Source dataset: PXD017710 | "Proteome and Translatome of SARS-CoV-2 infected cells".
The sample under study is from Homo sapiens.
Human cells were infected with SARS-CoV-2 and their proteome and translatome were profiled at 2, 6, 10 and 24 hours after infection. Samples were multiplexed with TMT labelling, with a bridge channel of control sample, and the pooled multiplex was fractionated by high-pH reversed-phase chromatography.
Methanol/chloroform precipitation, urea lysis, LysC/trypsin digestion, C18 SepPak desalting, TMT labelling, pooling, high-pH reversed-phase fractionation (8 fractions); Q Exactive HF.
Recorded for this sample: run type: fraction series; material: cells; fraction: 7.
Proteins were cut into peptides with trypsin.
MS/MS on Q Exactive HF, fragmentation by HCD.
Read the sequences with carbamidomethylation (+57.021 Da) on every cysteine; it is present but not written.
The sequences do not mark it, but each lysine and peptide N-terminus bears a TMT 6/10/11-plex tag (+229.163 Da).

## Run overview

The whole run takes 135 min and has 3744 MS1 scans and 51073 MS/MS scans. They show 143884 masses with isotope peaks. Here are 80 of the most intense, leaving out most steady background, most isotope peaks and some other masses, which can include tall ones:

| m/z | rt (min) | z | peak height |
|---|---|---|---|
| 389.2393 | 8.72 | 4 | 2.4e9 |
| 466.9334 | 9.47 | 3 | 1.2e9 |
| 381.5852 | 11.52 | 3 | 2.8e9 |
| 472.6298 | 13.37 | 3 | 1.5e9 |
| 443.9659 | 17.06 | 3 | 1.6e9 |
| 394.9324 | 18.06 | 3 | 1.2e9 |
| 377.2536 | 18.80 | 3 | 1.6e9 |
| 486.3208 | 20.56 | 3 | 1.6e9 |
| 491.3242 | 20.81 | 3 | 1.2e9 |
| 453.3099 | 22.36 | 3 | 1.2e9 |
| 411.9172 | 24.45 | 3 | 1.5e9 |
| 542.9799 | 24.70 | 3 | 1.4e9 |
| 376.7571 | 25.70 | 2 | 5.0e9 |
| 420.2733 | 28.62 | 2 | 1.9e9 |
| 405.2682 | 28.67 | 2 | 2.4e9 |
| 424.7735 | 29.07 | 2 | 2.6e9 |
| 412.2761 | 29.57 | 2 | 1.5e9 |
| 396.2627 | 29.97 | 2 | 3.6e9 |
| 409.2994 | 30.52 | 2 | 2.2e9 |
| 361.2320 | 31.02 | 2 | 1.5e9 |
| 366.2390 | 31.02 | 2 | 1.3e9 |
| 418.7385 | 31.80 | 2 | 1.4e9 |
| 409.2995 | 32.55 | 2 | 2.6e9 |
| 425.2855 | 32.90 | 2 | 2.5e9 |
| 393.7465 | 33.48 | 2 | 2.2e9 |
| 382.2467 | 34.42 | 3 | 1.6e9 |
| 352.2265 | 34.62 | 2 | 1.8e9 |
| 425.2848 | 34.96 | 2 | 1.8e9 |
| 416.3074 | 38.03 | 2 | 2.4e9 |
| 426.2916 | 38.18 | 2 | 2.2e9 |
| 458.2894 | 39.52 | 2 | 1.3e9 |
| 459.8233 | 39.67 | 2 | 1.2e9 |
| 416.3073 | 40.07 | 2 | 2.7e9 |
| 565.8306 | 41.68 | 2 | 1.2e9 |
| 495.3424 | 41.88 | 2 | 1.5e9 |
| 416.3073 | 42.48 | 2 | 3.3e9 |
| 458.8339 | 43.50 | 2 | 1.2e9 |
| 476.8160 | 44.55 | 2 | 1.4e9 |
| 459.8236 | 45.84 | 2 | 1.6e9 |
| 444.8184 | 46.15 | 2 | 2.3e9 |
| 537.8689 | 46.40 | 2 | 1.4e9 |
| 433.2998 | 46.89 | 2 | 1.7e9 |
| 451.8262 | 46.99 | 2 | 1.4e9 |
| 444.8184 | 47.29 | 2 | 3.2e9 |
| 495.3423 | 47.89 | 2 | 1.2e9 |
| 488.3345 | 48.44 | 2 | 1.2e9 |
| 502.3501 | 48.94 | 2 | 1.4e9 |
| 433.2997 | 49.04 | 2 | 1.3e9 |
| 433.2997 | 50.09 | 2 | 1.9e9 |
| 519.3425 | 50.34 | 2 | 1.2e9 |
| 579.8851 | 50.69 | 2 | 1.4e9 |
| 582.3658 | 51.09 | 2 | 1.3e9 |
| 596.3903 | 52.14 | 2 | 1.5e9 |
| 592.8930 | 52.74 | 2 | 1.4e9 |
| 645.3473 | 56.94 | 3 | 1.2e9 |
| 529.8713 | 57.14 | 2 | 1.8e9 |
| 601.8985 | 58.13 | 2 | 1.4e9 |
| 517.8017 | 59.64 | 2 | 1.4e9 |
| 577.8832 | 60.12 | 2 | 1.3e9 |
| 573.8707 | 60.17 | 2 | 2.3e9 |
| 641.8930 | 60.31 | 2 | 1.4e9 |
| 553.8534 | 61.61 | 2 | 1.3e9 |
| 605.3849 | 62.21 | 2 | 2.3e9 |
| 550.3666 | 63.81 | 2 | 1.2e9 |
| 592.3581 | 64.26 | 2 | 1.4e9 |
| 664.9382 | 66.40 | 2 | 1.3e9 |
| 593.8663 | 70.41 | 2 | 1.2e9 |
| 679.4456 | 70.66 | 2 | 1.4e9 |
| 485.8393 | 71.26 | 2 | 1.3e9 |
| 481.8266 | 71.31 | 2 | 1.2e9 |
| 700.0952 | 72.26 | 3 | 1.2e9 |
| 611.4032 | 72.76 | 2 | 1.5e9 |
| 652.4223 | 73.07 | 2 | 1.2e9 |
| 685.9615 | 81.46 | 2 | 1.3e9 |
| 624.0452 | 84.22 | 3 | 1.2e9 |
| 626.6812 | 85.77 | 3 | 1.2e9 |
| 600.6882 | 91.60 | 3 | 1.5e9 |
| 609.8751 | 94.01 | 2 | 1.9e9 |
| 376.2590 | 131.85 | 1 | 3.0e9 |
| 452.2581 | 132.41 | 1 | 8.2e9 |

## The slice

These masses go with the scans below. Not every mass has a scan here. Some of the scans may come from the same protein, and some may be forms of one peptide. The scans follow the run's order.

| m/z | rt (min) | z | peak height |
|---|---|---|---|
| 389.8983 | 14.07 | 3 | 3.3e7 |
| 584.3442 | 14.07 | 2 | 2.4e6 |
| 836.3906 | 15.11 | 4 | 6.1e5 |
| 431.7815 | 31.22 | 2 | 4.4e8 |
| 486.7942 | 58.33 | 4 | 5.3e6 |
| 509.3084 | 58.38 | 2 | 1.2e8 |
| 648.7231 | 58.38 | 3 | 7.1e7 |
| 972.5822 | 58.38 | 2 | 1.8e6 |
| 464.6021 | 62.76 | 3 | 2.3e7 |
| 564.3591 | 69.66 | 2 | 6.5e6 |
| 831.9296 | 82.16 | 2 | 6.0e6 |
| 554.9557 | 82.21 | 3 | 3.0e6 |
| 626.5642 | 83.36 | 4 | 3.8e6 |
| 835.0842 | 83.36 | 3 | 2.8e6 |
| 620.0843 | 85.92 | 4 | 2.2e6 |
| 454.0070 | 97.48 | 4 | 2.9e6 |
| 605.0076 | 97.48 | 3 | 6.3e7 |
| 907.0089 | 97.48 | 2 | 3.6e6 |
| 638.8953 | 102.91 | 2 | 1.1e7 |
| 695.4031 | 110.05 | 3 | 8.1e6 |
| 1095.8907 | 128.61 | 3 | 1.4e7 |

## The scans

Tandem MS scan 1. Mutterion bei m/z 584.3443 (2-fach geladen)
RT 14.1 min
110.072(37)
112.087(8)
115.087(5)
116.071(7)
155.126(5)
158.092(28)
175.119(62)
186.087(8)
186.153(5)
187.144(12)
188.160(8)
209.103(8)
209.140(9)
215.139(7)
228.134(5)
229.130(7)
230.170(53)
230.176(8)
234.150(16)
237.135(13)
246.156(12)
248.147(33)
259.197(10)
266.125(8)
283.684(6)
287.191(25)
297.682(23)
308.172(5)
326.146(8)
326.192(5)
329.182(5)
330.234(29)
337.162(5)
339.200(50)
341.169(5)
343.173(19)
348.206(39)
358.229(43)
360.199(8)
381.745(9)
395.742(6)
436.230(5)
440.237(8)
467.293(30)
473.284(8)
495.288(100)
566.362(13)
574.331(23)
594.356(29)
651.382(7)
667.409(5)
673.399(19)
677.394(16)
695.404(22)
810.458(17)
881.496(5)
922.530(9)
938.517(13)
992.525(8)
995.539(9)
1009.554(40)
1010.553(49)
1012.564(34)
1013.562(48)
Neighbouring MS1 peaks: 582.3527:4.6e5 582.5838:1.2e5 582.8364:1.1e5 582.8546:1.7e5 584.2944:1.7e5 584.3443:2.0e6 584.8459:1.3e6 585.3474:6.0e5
Leading candidate: GAHVTINAR (prob. 99%)
From: Drebrin-like protein (DBNL, Q9UJU6)
Fragment ions:
* 110.072 = H immonium
* 112.087 = R-NH3 immonium
* 158.092 = y1-NH3
* 175.119 = y1
* 186.087 = internal-NA
* 187.144 = internal-TI-CO
* 209.103 = internal-AH
* 209.140 = internal-HV-CO
* 215.139 = internal-TI
* 228.134 = internal-IN
* 229.130 = y2-NH3
* 230.170 = tag ion
* 237.135 = internal-HV
* 246.156 = y2
* 259.197 = a1
* 287.191 = b1
* 297.682 = b4^2
* 308.172 = internal-AHV
* 329.182 = internal-TIN
* 330.234 = a2
* 339.200 = b5-H2O^2
* 343.173 = y3-NH3
* 348.206 = b5^2
* 358.229 = b2
* 360.199 = y3
* 395.742 = b6-H2O^2
* 467.293 = a3
* 473.284 = y4
* 495.288 = b3
* 566.362 = a4
* 574.331 = y5
* 594.356 = b4
* 667.409 = a5
* 673.399 = y6
* 677.394 = b5-H2O
* 695.404 = b5
* 810.458 = y7
* 881.496 = y8
* 922.530 = b7

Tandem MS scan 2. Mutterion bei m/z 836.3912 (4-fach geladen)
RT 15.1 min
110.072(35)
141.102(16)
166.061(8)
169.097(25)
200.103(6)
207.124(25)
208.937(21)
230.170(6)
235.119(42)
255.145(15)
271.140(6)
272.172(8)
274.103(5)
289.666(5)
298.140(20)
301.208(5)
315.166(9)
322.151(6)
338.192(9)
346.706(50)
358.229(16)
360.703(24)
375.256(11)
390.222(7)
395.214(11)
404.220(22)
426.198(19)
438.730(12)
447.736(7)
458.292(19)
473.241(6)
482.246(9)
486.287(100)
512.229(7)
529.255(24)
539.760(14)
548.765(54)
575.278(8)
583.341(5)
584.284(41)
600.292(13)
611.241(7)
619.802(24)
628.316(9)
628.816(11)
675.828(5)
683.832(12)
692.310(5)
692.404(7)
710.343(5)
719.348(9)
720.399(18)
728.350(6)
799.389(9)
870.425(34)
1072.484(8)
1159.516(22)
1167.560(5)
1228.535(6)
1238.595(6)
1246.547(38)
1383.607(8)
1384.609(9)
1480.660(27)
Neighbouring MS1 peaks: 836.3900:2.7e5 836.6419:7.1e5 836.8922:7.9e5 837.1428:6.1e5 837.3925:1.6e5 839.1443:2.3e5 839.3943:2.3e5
Leading candidate: AGQPHSSSDAAQAPAEQPHSSSDAAQAPCPR (prob. 99%)
From: DNA-3-methyladenine glycosylase (MPG, P29372)
Fragment ions:
* 110.072 = H immonium
* 141.102 = internal-AP-CO
* 169.097 = internal-AP
* 200.103 = internal-AQ
* 207.124 = internal-PH-CO
* 230.170 = tag ion
* 235.119 = internal-PH
* 255.145 = y2-NH3
* 271.140 = internal-AAQ
* 272.172 = y2
* 274.103 = internal-SDA
* 298.140 = internal-PAE
* 301.208 = b1
* 322.151 = internal-PHS
* 358.229 = b2
* 360.703 = b5^2
* 395.214 = b6-H2O^2
* 404.220 = b6^2
* 426.198 = internal-PAEQ
* 438.730 = b7-H2O^2
* 447.736 = b7^2
* 458.292 = a3
* 482.246 = b8-H2O^2
* 486.287 = b3
* 512.229 = y4-NH3
* 529.255 = y4
* 539.760 = b9-H2O^2
* 548.765 = b9^2
* 575.278 = b10-H2O^2
* 583.341 = b4
* 584.284 = b10^2
* 600.292 = y5
* 611.241 = internal-PHSSSD
* 619.802 = b11^2
* 683.832 = b12^2
* 692.310 = y13^2
* 692.404 = a5
* 710.343 = b13-H2O^2
* 719.348 = b13^2
* 720.399 = b5
* 728.350 = y6
* 799.389 = y7
* 870.425 = y8
* 1072.484 = y10
* 1159.516 = y11
* 1167.560 = b10
* 1228.535 = y12-H2O
* 1238.595 = b11
* 1246.547 = y12
* 1383.607 = y13
* 1384.609 = y13 M+1
* 1480.660 = y14

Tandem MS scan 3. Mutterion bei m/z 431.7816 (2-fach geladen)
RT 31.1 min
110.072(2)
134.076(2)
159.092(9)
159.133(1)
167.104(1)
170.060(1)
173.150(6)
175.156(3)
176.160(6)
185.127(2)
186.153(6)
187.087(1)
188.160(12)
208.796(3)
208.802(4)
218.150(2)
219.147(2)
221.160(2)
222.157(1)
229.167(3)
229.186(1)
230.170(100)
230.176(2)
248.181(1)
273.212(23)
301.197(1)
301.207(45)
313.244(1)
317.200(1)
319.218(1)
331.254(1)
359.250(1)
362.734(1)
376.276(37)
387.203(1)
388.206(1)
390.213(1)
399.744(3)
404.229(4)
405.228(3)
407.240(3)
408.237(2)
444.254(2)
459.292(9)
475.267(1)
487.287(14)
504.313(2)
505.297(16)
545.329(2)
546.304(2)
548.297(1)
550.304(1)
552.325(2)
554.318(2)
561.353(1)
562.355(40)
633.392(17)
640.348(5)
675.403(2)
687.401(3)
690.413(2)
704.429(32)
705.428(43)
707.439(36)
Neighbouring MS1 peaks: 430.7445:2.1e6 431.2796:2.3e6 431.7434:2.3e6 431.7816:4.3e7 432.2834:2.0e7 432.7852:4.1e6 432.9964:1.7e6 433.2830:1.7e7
Leading candidate: unknown

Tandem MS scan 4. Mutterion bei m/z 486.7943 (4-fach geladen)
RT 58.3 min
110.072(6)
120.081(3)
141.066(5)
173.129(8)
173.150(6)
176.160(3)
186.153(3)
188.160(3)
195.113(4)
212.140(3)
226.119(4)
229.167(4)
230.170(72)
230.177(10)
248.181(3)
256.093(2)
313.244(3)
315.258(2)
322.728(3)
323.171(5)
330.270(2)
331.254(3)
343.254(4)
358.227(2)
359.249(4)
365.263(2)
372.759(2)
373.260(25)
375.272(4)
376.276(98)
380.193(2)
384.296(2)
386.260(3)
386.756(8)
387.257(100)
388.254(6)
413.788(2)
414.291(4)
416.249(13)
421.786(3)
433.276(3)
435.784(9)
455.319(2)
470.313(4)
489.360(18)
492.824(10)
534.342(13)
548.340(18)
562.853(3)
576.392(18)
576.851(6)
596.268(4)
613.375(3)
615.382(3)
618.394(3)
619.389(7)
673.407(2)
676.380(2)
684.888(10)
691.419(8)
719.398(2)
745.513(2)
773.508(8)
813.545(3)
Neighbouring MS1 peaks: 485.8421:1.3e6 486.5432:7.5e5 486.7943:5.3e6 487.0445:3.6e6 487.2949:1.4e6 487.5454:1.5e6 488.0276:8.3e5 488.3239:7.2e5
Leading candidate: WKPPQGTDSIK (prob. 99%)
From: Poly(U)-binding-splicing factor PUF60 (PUF60, Q9UHX1)
Fragment ions:
* 195.113 = internal-PP
* 226.119 = internal-PQ
* 230.170 = tag ion
* 323.171 = internal-PPQ
* 359.249 = y1-NH3
* 376.276 = y1
* 380.193 = internal-PPQG
* 387.257 = b2^2
* 388.254 = a1
* 416.249 = b1
* 435.784 = b3^2
* 455.319 = internal-KP
* 489.360 = y2
* 548.340 = b5^2
* 576.392 = y3
* 576.851 = b6^2
* 596.268 = internal-PPQGTD
* 673.407 = y4-H2O
* 676.380 = b8-NH3^2
* 684.888 = b8^2
* 691.419 = y4
* 719.398 = b9-H2O^2
* 745.513 = a2
* 773.508 = b2

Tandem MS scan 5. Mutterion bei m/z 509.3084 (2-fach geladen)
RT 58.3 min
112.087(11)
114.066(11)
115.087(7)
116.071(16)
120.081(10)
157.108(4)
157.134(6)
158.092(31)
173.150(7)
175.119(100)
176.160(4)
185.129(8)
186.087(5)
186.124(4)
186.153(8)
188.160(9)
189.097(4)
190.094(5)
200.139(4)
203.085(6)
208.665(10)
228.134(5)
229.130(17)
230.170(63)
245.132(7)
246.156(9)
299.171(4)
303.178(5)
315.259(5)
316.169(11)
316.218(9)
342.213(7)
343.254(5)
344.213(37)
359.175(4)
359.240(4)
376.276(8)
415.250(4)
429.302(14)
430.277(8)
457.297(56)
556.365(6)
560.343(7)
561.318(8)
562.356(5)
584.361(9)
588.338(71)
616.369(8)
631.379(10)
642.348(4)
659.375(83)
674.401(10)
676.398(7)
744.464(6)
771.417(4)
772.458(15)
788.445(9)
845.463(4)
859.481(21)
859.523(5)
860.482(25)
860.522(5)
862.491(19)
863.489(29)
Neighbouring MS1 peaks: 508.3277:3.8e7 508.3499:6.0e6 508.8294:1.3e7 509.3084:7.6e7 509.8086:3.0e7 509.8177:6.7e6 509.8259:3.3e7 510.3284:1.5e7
Leading candidate: NLMALAR (prob. 99%)
From: Synaptic vesicle membrane protein VAT-1 homolog (VAT1, Q99536)
Fragment ions:
* 112.087 = R-NH3 immonium
* 157.108 = y1-H2O
* 157.134 = internal-AL-CO
* 158.092 = y1-NH3
* 175.119 = y1
* 185.129 = internal-AL
* 203.085 = internal-MA
* 229.130 = y2-NH3
* 230.170 = tag ion
* 245.132 = internal-LM
* 246.156 = y2
* 316.169 = internal-LMA
* 316.218 = a1
* 342.213 = y3-NH3
* 344.213 = b1
* 359.240 = y3
* 429.302 = a2
* 430.277 = y4
* 457.297 = b2
* 560.343 = a3
* 561.318 = y5
* 588.338 = b3
* 631.379 = a4
* 642.348 = b4-NH3
* 659.375 = b4
* 674.401 = y6
* 744.464 = a5
* 772.458 = b5

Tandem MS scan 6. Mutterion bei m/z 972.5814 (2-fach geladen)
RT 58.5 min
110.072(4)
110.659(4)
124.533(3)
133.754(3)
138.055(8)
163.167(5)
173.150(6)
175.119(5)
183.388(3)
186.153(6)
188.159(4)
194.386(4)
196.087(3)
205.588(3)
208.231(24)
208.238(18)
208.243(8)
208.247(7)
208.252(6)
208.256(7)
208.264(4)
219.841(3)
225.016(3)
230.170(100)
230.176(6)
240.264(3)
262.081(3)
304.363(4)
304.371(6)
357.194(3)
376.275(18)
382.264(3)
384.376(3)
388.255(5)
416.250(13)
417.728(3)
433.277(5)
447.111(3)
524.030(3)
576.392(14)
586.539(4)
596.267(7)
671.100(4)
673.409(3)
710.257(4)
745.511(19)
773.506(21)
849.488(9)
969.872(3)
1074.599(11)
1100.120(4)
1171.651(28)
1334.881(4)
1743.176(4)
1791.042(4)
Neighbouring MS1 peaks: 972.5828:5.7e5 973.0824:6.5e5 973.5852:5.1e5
Same neutral mass as scan 4, at another charge and at about the same time. Recurring here: that scan's b1, b2, y1 and y3.
Leading candidate: WKPPQGTDSIK (prob. 99%)
From: Poly(U)-binding-splicing factor PUF60 (PUF60, Q9UHX1)
Fragment ions:
* 230.170 = tag ion
* 376.275 = y1
* 388.255 = a1
* 416.250 = b1
* 576.392 = y3
* 596.267 = internal-PPQGTD
* 673.409 = y4-H2O
* 745.511 = a2
* 773.506 = b2
* 849.488 = y6
* 1074.599 = y8
* 1171.651 = y9

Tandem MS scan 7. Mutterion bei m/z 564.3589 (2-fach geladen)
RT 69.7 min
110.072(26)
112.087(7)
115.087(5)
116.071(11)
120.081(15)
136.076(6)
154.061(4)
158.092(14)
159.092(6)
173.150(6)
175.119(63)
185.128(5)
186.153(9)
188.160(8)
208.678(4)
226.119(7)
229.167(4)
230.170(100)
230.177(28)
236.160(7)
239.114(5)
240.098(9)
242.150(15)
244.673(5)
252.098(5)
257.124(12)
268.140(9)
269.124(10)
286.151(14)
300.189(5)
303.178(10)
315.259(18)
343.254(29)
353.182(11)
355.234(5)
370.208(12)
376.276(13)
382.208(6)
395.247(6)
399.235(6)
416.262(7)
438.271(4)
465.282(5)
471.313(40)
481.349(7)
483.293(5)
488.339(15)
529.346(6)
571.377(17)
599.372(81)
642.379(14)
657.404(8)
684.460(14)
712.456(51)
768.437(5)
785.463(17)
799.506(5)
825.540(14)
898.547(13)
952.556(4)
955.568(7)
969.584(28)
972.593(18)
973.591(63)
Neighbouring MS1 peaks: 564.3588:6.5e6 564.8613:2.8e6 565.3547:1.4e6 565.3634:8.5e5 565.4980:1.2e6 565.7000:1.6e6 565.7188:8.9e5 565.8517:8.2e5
Leading candidate: LQQLLQR (prob. 50%); LQQILQR (prob. 50%)
Mass alone cannot separate the I and L versions.
From: Inhibitor of growth protein 2 (ING2, Q9H160) (or a close relative)
Fragment ions for the leading candidate:
* 112.087 = R-NH3 immonium
* 158.092 = y1-NH3
* 175.119 = y1
* 230.170 = tag ion
* 242.150 = internal-QL
* 257.124 = internal-QQ
* 286.151 = y2-NH3
* 303.178 = y2
* 315.259 = a1
* 343.254 = b1
* 355.234 = internal-QLL
* 370.208 = internal-QQL
* 399.235 = y3-NH3
* 416.262 = y3
* 471.313 = b2
* 483.293 = internal-QQLL
* 529.346 = y4
* 571.377 = a3
* 599.372 = b3
* 657.404 = y5
* 684.460 = a4
* 712.456 = b4
* 768.437 = y6-NH3
* 785.463 = y6
* 825.540 = b5

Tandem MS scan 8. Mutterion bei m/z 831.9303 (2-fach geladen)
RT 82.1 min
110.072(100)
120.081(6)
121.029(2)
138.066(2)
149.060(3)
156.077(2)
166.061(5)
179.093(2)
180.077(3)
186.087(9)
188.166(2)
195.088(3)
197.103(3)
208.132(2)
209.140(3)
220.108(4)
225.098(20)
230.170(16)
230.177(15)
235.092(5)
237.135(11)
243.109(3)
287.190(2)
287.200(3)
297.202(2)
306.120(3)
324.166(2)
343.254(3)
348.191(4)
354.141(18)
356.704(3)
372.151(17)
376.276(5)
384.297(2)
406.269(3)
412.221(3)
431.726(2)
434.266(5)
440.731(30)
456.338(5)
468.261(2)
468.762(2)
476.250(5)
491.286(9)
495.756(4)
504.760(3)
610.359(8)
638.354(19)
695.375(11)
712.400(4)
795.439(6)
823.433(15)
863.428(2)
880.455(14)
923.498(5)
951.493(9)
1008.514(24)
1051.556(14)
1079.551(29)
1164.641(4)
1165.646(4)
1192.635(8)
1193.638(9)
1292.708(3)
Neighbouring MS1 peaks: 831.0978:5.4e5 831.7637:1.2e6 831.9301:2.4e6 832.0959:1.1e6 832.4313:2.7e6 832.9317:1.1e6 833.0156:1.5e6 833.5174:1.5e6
Leading candidate: GFGFGQGAGALVHSE (prob. 99%)
From: Cysteine and glycine-rich protein 1 (CSRP1, P21291)
Fragment ions:
* 110.072 = H immonium
* 120.081 = F immonium
* 186.087 = internal-GQ
* 197.103 = internal-HS-CO
* 209.140 = internal-VH-CO
* 225.098 = internal-HS
* 230.170 = tag ion
* 235.092 = y2
* 237.135 = internal-VH
* 243.109 = internal-GQG
* 287.190 = b1
* 324.166 = internal-VHS
* 354.141 = y3-H2O
* 372.151 = y3
* 406.269 = a2
* 434.266 = b2
* 491.286 = b3
* 610.359 = a4
* 638.354 = b4
* 695.375 = b5
* 795.439 = a6
* 823.433 = b6
* 863.428 = b7-NH3
* 880.455 = b7
* 923.498 = a8
* 951.493 = b8
* 1008.514 = b9
* 1051.556 = a10
* 1079.551 = b10
* 1164.641 = a11
* 1165.646 = a11 M+1
* 1192.635 = b11
* 1193.638 = b11 M+1

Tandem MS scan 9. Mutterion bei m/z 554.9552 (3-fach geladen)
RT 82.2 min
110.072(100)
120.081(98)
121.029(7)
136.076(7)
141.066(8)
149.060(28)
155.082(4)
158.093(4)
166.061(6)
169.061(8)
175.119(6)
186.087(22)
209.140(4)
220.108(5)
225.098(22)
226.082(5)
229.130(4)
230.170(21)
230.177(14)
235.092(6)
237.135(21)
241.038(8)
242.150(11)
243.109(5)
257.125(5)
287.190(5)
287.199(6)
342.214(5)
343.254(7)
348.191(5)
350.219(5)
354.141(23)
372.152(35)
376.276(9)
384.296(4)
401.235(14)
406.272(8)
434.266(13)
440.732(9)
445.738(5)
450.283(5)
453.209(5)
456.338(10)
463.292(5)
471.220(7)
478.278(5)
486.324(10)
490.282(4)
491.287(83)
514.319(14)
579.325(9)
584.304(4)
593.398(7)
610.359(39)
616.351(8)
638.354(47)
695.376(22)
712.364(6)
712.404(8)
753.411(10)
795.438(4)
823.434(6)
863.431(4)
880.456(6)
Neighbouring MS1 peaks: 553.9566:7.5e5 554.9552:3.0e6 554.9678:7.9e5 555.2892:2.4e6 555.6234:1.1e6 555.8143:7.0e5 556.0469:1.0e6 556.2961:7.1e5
Same neutral mass as scan 8, at another charge and at about the same time. The peaks in common include scan 8's b2, b3, b4, b5, b6, b7, y2 and y3.
Leading candidate: GFGFGQGAGALVHSE (prob. 99%)
From: Cysteine and glycine-rich protein 1 (CSRP1, P21291)
Fragment ions:
* 110.072 = H immonium
* 120.081 = F immonium
* 158.093 = internal-GQ-CO
* 186.087 = internal-GQ
* 209.140 = internal-VH-CO
* 225.098 = internal-HS
* 230.170 = tag ion
* 235.092 = y2
* 237.135 = internal-VH
* 242.150 = internal-GAL
* 243.109 = internal-GQG
* 257.125 = internal-QGA
* 287.190 = b1
* 350.219 = internal-LVH
* 354.141 = y3-H2O
* 372.152 = y3
* 406.272 = a2
* 434.266 = b2
* 453.209 = y4-H2O
* 463.292 = a3
* 471.220 = y4
* 491.287 = b3
* 584.304 = y5
* 610.359 = a4
* 638.354 = b4
* 695.376 = b5
* 712.364 = y7
* 795.438 = a6
* 823.434 = b6
* 863.431 = b7-NH3
* 880.456 = b7

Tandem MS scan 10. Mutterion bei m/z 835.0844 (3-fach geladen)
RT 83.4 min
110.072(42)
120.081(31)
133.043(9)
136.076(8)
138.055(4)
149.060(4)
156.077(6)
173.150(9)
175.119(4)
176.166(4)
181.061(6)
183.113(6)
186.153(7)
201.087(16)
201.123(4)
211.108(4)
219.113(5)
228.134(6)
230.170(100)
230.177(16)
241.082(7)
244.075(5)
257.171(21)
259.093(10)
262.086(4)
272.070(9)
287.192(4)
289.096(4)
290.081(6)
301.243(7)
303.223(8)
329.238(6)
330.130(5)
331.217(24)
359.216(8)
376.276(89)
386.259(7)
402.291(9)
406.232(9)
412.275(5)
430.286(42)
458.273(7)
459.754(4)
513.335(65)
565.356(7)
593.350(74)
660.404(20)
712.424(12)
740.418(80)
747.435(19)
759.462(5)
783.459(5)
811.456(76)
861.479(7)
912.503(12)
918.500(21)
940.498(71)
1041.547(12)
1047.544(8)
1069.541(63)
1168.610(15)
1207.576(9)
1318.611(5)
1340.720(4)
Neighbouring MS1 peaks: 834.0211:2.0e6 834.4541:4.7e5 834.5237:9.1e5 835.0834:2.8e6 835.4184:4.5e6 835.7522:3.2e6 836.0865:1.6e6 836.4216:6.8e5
Leading candidate: TVYFAEEVQCEGNSFHK (prob. 99%)
From: Cysteine and glycine-rich protein 1 (CSRP1, P21291)
Fragment ions:
* 110.072 = H immonium
* 120.081 = F immonium
* 133.043 = C(cam) immonium
* 136.076 = Y immonium
* 201.087 = internal-AE
* 219.113 = internal-FA
* 228.134 = internal-VQ
* 230.170 = tag ion
* 241.082 = internal-EE-H2O
* 257.171 = y2^2
* 259.093 = internal-EE
* 262.086 = internal-CE-CO
* 272.070 = internal-CE-H2O
* 289.096 = internal-QC
* 290.081 = internal-CE
* 303.223 = a1
* 330.130 = internal-AEE
* 331.217 = b1
* 376.276 = y1
* 402.291 = a2
* 412.275 = b2-H2O
* 430.286 = b2
* 459.754 = y6^2
* 513.335 = y2
* 565.356 = a3
* 593.350 = b3
* 660.404 = y3
* 712.424 = a4
* 740.418 = b4
* 747.435 = y4
* 783.459 = a5
* 811.456 = b5
* 861.479 = y5
* 912.503 = a6
* 918.500 = y6
* 940.498 = b6
* 1041.547 = a7
* 1047.544 = y7
* 1069.541 = b7
* 1168.610 = b8
* 1207.576 = y8
* 1318.611 = y9-NH3

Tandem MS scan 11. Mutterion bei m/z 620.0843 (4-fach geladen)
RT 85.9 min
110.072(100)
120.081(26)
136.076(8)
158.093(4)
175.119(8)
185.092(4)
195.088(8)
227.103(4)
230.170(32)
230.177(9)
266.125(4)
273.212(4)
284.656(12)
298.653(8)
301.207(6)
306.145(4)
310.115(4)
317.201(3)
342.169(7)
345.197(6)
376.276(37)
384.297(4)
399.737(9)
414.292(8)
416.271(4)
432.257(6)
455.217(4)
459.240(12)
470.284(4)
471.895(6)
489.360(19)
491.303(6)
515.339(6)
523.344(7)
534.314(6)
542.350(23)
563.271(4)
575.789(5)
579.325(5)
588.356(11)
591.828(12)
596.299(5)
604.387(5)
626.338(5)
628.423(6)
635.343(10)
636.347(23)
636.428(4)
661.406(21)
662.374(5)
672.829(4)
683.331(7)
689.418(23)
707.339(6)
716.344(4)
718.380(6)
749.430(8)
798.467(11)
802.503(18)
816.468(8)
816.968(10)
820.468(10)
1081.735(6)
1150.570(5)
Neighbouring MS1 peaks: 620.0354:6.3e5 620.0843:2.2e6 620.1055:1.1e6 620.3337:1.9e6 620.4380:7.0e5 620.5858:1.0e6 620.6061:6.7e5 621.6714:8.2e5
Leading candidate: DNHSPEIQHGSLLALGFTVGR (prob. 99%)
From: Proteasome adapter and scaffold protein ECM29 (ECPAS, Q5VYK3)
Fragment ions:
* 110.072 = H immonium
* 120.081 = F immonium
* 158.093 = y1-NH3
* 175.119 = y1
* 230.170 = tag ion
* 298.653 = b3^2
* 306.145 = internal-GFT
* 317.201 = a1
* 342.169 = b4^2
* 345.197 = b1
* 432.257 = y4
* 455.217 = b6^2
* 459.240 = b2
* 575.789 = b8^2
* 579.325 = y5
* 596.299 = b3
* 636.347 = y6
* 672.829 = b10^2
* 683.331 = b4
* 707.339 = b11-H2O^2
* 716.344 = b11^2
* 749.430 = y7
* 820.468 = y8
* 1150.570 = b8

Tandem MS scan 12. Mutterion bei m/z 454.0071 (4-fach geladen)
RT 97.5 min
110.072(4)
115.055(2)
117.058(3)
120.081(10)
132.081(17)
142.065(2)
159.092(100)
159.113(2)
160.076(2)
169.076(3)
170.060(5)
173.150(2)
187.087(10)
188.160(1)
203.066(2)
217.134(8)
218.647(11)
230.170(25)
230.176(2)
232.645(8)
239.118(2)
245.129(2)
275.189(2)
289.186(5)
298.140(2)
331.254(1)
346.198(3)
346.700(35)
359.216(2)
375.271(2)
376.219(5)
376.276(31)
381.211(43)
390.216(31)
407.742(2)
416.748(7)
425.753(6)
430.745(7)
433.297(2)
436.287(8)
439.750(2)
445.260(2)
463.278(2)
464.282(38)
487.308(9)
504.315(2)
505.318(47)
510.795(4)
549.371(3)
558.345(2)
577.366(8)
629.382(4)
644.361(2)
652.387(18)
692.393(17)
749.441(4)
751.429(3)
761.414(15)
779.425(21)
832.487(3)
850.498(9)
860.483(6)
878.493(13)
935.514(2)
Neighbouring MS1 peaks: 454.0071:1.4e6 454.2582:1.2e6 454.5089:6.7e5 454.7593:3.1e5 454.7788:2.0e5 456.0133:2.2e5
Leading candidate: PHIDSVWPFEK (prob. 99%)
From: Synaptic vesicle membrane protein VAT-1 homolog (VAT1, Q99536)
Fragment ions:
* 110.072 = H immonium
* 120.081 = F immonium
* 159.092 = W immonium
* 203.066 = internal-DS
* 217.134 = internal-PF-CO
* 230.170 = tag ion
* 232.645 = b2^2
* 245.129 = internal-PF
* 289.186 = b3^2
* 346.700 = b4^2
* 376.276 = y1
* 381.211 = b5-H2O^2
* 390.216 = b5^2
* 430.745 = b6-H2O^2
* 436.287 = a2
* 439.750 = b6^2
* 464.282 = b2
* 487.308 = y2-H2O
* 505.318 = y2
* 549.371 = a3
* 577.366 = b3
* 652.387 = y3
* 692.393 = b4
* 749.441 = y4
* 751.429 = a5
* 761.414 = b5-H2O
* 779.425 = b5
* 850.498 = a6
* 860.483 = b6-H2O
* 878.493 = b6
* 935.514 = y5

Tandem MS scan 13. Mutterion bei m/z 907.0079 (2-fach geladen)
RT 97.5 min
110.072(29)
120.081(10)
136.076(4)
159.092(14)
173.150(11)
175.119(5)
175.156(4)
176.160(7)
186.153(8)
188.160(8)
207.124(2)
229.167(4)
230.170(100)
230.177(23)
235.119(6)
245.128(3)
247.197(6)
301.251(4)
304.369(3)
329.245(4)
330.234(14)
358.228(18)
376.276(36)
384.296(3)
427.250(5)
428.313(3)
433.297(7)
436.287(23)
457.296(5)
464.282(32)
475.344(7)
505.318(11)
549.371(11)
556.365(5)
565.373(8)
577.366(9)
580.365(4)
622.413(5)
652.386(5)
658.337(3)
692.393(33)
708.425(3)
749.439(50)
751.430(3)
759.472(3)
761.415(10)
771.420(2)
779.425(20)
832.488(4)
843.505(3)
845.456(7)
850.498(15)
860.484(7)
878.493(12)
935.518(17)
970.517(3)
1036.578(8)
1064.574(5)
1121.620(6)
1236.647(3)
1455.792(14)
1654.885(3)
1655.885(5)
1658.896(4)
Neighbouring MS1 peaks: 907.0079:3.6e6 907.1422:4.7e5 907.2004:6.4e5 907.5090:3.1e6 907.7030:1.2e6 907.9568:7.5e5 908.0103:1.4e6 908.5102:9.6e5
The same neutral mass as scan 12, in a different charge state and at about the same time. Shared peaks include that scan's b4, b5, b6, y1, y2, y3, y4 and y5.
Leading candidate: PHIDSVWPFEK (prob. 99%)
From: Synaptic vesicle membrane protein VAT-1 homolog (VAT1, Q99536)
Fragment ions:
* 110.072 = H immonium
* 120.081 = F immonium
* 159.092 = W immonium
* 230.170 = tag ion
* 245.128 = internal-PF
* 376.276 = y1
* 436.287 = a2
* 464.282 = b2
* 505.318 = y2
* 549.371 = a3
* 577.366 = b3
* 652.386 = y3
* 692.393 = b4
* 749.439 = y4
* 751.430 = a5
* 761.415 = b5-H2O
* 779.425 = b5
* 850.498 = a6
* 860.484 = b6-H2O
* 878.493 = b6
* 935.518 = y5
* 1036.578 = a7
* 1064.574 = b7
* 1121.620 = y7
* 1236.647 = y8

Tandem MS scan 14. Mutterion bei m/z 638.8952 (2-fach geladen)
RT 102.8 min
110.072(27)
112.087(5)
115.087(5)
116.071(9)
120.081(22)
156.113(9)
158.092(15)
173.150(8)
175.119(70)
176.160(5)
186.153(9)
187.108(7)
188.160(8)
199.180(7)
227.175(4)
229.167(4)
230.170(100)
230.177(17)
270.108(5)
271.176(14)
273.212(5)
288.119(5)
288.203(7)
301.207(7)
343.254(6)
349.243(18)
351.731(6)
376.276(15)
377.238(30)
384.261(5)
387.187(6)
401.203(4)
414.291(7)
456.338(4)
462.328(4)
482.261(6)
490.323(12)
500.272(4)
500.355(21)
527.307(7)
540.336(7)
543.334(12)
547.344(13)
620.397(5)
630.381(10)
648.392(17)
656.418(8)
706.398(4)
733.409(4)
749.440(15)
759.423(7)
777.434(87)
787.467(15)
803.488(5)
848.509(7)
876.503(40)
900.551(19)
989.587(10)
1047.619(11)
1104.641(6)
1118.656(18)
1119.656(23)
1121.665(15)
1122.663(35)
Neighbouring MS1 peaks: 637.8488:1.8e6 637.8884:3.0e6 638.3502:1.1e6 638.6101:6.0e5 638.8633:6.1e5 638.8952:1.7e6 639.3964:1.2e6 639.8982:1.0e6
Leading candidate: FLGTEVLLR (prob. 99%)
From: RNA-binding protein 12B (RBM12B, Q8IXT5)
Fragment ions:
* 112.087 = R-NH3 immonium
* 120.081 = F immonium
* 158.092 = y1-NH3
* 175.119 = y1
* 199.180 = internal-LL-CO
* 227.175 = internal-LL
* 230.170 = tag ion
* 270.108 = internal-GTE-H2O
* 271.176 = y2-NH3
* 288.119 = internal-GTE
* 288.203 = y2
* 349.243 = a1
* 377.238 = b1
* 384.261 = y3-NH3
* 387.187 = internal-GTEV
* 401.203 = internal-LGTE
* 462.328 = a2
* 490.323 = b2
* 500.355 = y4
* 547.344 = b3
* 620.397 = a4
* 630.381 = prec-NH3^2
* 648.392 = b4
* 749.440 = a5
* 759.423 = b5-H2O
* 777.434 = b5
* 787.467 = y7
* 848.509 = a6
* 876.503 = b6
* 900.551 = y8
* 989.587 = b7

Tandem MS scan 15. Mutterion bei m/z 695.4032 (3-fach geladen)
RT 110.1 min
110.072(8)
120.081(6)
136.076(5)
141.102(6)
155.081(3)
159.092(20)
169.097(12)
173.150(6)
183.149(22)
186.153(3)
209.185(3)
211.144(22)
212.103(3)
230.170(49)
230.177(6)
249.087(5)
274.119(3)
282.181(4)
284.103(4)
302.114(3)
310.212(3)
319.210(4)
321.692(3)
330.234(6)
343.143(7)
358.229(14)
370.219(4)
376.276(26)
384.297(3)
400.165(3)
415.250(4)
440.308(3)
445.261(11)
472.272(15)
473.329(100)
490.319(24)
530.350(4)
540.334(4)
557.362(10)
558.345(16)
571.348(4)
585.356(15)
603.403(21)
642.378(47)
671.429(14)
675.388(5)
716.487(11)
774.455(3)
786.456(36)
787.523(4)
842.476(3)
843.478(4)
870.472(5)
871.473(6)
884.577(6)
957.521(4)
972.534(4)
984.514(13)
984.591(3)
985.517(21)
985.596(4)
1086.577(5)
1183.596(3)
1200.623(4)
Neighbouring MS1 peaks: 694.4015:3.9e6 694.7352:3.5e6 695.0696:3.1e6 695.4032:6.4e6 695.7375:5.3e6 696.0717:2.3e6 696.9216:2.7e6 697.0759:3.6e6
Leading candidate: QSLIDWNNPAIINK (prob. 99%)
From: Proteasome adapter and scaffold protein ECM29 (ECPAS, Q5VYK3)
Fragment ions:
* 159.092 = W immonium
* 230.170 = tag ion
* 282.181 = internal-PAI
* 330.234 = a1
* 358.229 = b1
* 376.276 = y1
* 445.261 = b2
* 490.319 = y2
* 530.350 = a3
* 540.334 = b3-H2O
* 558.345 = b3
* 603.403 = y3
* 671.429 = b4
* 716.487 = y4
* 786.456 = b5
* 787.523 = y5
* 884.577 = y6
* 972.534 = b6
* 1086.577 = b7
* 1183.596 = b8-NH3
* 1200.623 = b8

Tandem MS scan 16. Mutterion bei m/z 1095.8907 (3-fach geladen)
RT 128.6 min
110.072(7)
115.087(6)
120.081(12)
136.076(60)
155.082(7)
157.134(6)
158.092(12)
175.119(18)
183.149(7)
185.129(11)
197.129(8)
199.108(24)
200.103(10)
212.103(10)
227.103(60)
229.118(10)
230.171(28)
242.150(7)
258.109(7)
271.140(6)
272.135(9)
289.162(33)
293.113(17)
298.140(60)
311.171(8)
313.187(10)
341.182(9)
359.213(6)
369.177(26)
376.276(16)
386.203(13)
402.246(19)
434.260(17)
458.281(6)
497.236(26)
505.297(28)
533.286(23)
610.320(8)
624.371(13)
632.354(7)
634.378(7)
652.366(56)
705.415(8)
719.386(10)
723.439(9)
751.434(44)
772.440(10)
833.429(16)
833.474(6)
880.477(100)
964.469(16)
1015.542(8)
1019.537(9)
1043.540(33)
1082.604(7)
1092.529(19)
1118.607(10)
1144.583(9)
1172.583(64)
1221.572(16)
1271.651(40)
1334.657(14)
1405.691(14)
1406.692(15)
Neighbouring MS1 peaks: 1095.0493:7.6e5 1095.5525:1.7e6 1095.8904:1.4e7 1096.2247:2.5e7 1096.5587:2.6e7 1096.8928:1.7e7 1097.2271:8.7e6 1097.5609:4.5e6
Leading candidate: GFAFVEYEVPEAAQLALEQMNSVMLGGR (prob. 99%)
From: Poly(U)-binding-splicing factor PUF60 (PUF60, Q9UHX1)
Fragment ions:
* 120.081 = F immonium
* 136.076 = Y immonium
* 157.134 = internal-LA-CO
* 158.092 = y1-NH3
* 175.119 = y1
* 185.129 = internal-LA
* 197.129 = internal-VP
* 199.108 = internal-PE-CO
* 200.103 = internal-AQ
* 227.103 = internal-PE
* 229.118 = internal-VE
* 230.171 = tag ion
* 242.150 = internal-QL
* 258.109 = internal-EQ
* 271.140 = internal-AAQ
* 272.135 = y3-NH3
* 289.162 = y3
* 293.113 = internal-EY
* 298.140 = internal-PEA
* 313.187 = internal-AQL
* 369.177 = internal-PEAA
* 402.246 = y4
* 434.260 = b2
* 497.236 = internal-PEAAQ
* 505.297 = b3
* 533.286 = y5
* 610.320 = internal-PEAAQL
* 624.371 = a4
* 632.354 = y6
* 652.366 = b4
* 719.386 = y7
* 723.439 = a5
* 751.434 = b5
* 833.429 = y8
* 880.477 = b6
* 964.469 = y9
* 1015.542 = a7
* 1043.540 = b7
* 1092.529 = y10
* 1144.583 = a8
* 1172.583 = b8
* 1221.572 = y11
* 1271.651 = b9
* 1334.657 = y12
* 1405.691 = y13
* 1406.692 = y13 M+1

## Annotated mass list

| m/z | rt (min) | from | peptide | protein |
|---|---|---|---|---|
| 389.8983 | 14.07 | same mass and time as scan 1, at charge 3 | GAHVTINAR | DBNL |
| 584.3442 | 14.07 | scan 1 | GAHVTINAR | DBNL |
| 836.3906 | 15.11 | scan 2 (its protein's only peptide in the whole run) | AGQPHSSSDAAQAPAEQPHSSSDAAQAPCPR | MPG (rests on one peptide) |
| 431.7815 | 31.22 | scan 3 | unlabelled | - |
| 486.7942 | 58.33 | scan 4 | WKPPQGTDSIK | PUF60 |
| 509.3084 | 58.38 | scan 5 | NLMALAR | VAT1 |
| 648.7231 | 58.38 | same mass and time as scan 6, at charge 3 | WKPPQGTDSIK | PUF60 |
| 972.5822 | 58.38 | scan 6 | WKPPQGTDSIK | PUF60 |
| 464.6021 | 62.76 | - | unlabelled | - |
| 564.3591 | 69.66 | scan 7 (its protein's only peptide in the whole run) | LQQLLQR (I or L uncertain) | ING2 (or a close relative) (rests on one peptide) |
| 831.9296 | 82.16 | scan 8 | GFGFGQGAGALVHSE | CSRP1 |
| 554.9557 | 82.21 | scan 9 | GFGFGQGAGALVHSE | CSRP1 |
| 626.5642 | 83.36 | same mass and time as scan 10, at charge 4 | TVYFAEEVQCEGNSFHK | CSRP1 |
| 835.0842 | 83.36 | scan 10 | TVYFAEEVQCEGNSFHK | CSRP1 |
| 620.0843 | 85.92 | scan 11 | DNHSPEIQHGSLLALGFTVGR | ECPAS |
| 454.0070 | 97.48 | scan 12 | PHIDSVWPFEK | VAT1 |
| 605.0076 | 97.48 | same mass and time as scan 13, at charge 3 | PHIDSVWPFEK | VAT1 |
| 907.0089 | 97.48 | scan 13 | PHIDSVWPFEK | VAT1 |
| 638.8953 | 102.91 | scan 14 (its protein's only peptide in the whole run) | FLGTEVLLR | RBM12B (rests on one peptide) |
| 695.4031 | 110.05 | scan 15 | QSLIDWNNPAIINK | ECPAS |
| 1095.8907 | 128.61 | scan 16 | GFAFVEYEVPEAAQLALEQMNSVMLGGR | PUF60 |

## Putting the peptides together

- Scans 4, 6 and 16: 2 peptides of Poly(U)-binding-splicing factor PUF60 (PUF60, Q9UHX1). These scans cover residues 33-43 and 171-198 of its 559 residues.
- Scans 5, 12 and 13: 2 peptides of Synaptic vesicle membrane protein VAT-1 homolog (VAT1, Q99536). These scans cover residues 297-303 and 356-366 of its 393 residues.
- Scans 8, 9 and 10: 2 peptides of Cysteine and glycine-rich protein 1 (CSRP1, P21291). These scans cover residues 16-32 and 179-193 of its 193 residues.
- Scans 11 and 15: 2 peptides of Proteasome adapter and scaffold protein ECM29 (ECPAS, Q5VYK3). These scans cover residues 288-301 and 742-762 of its 1845 residues.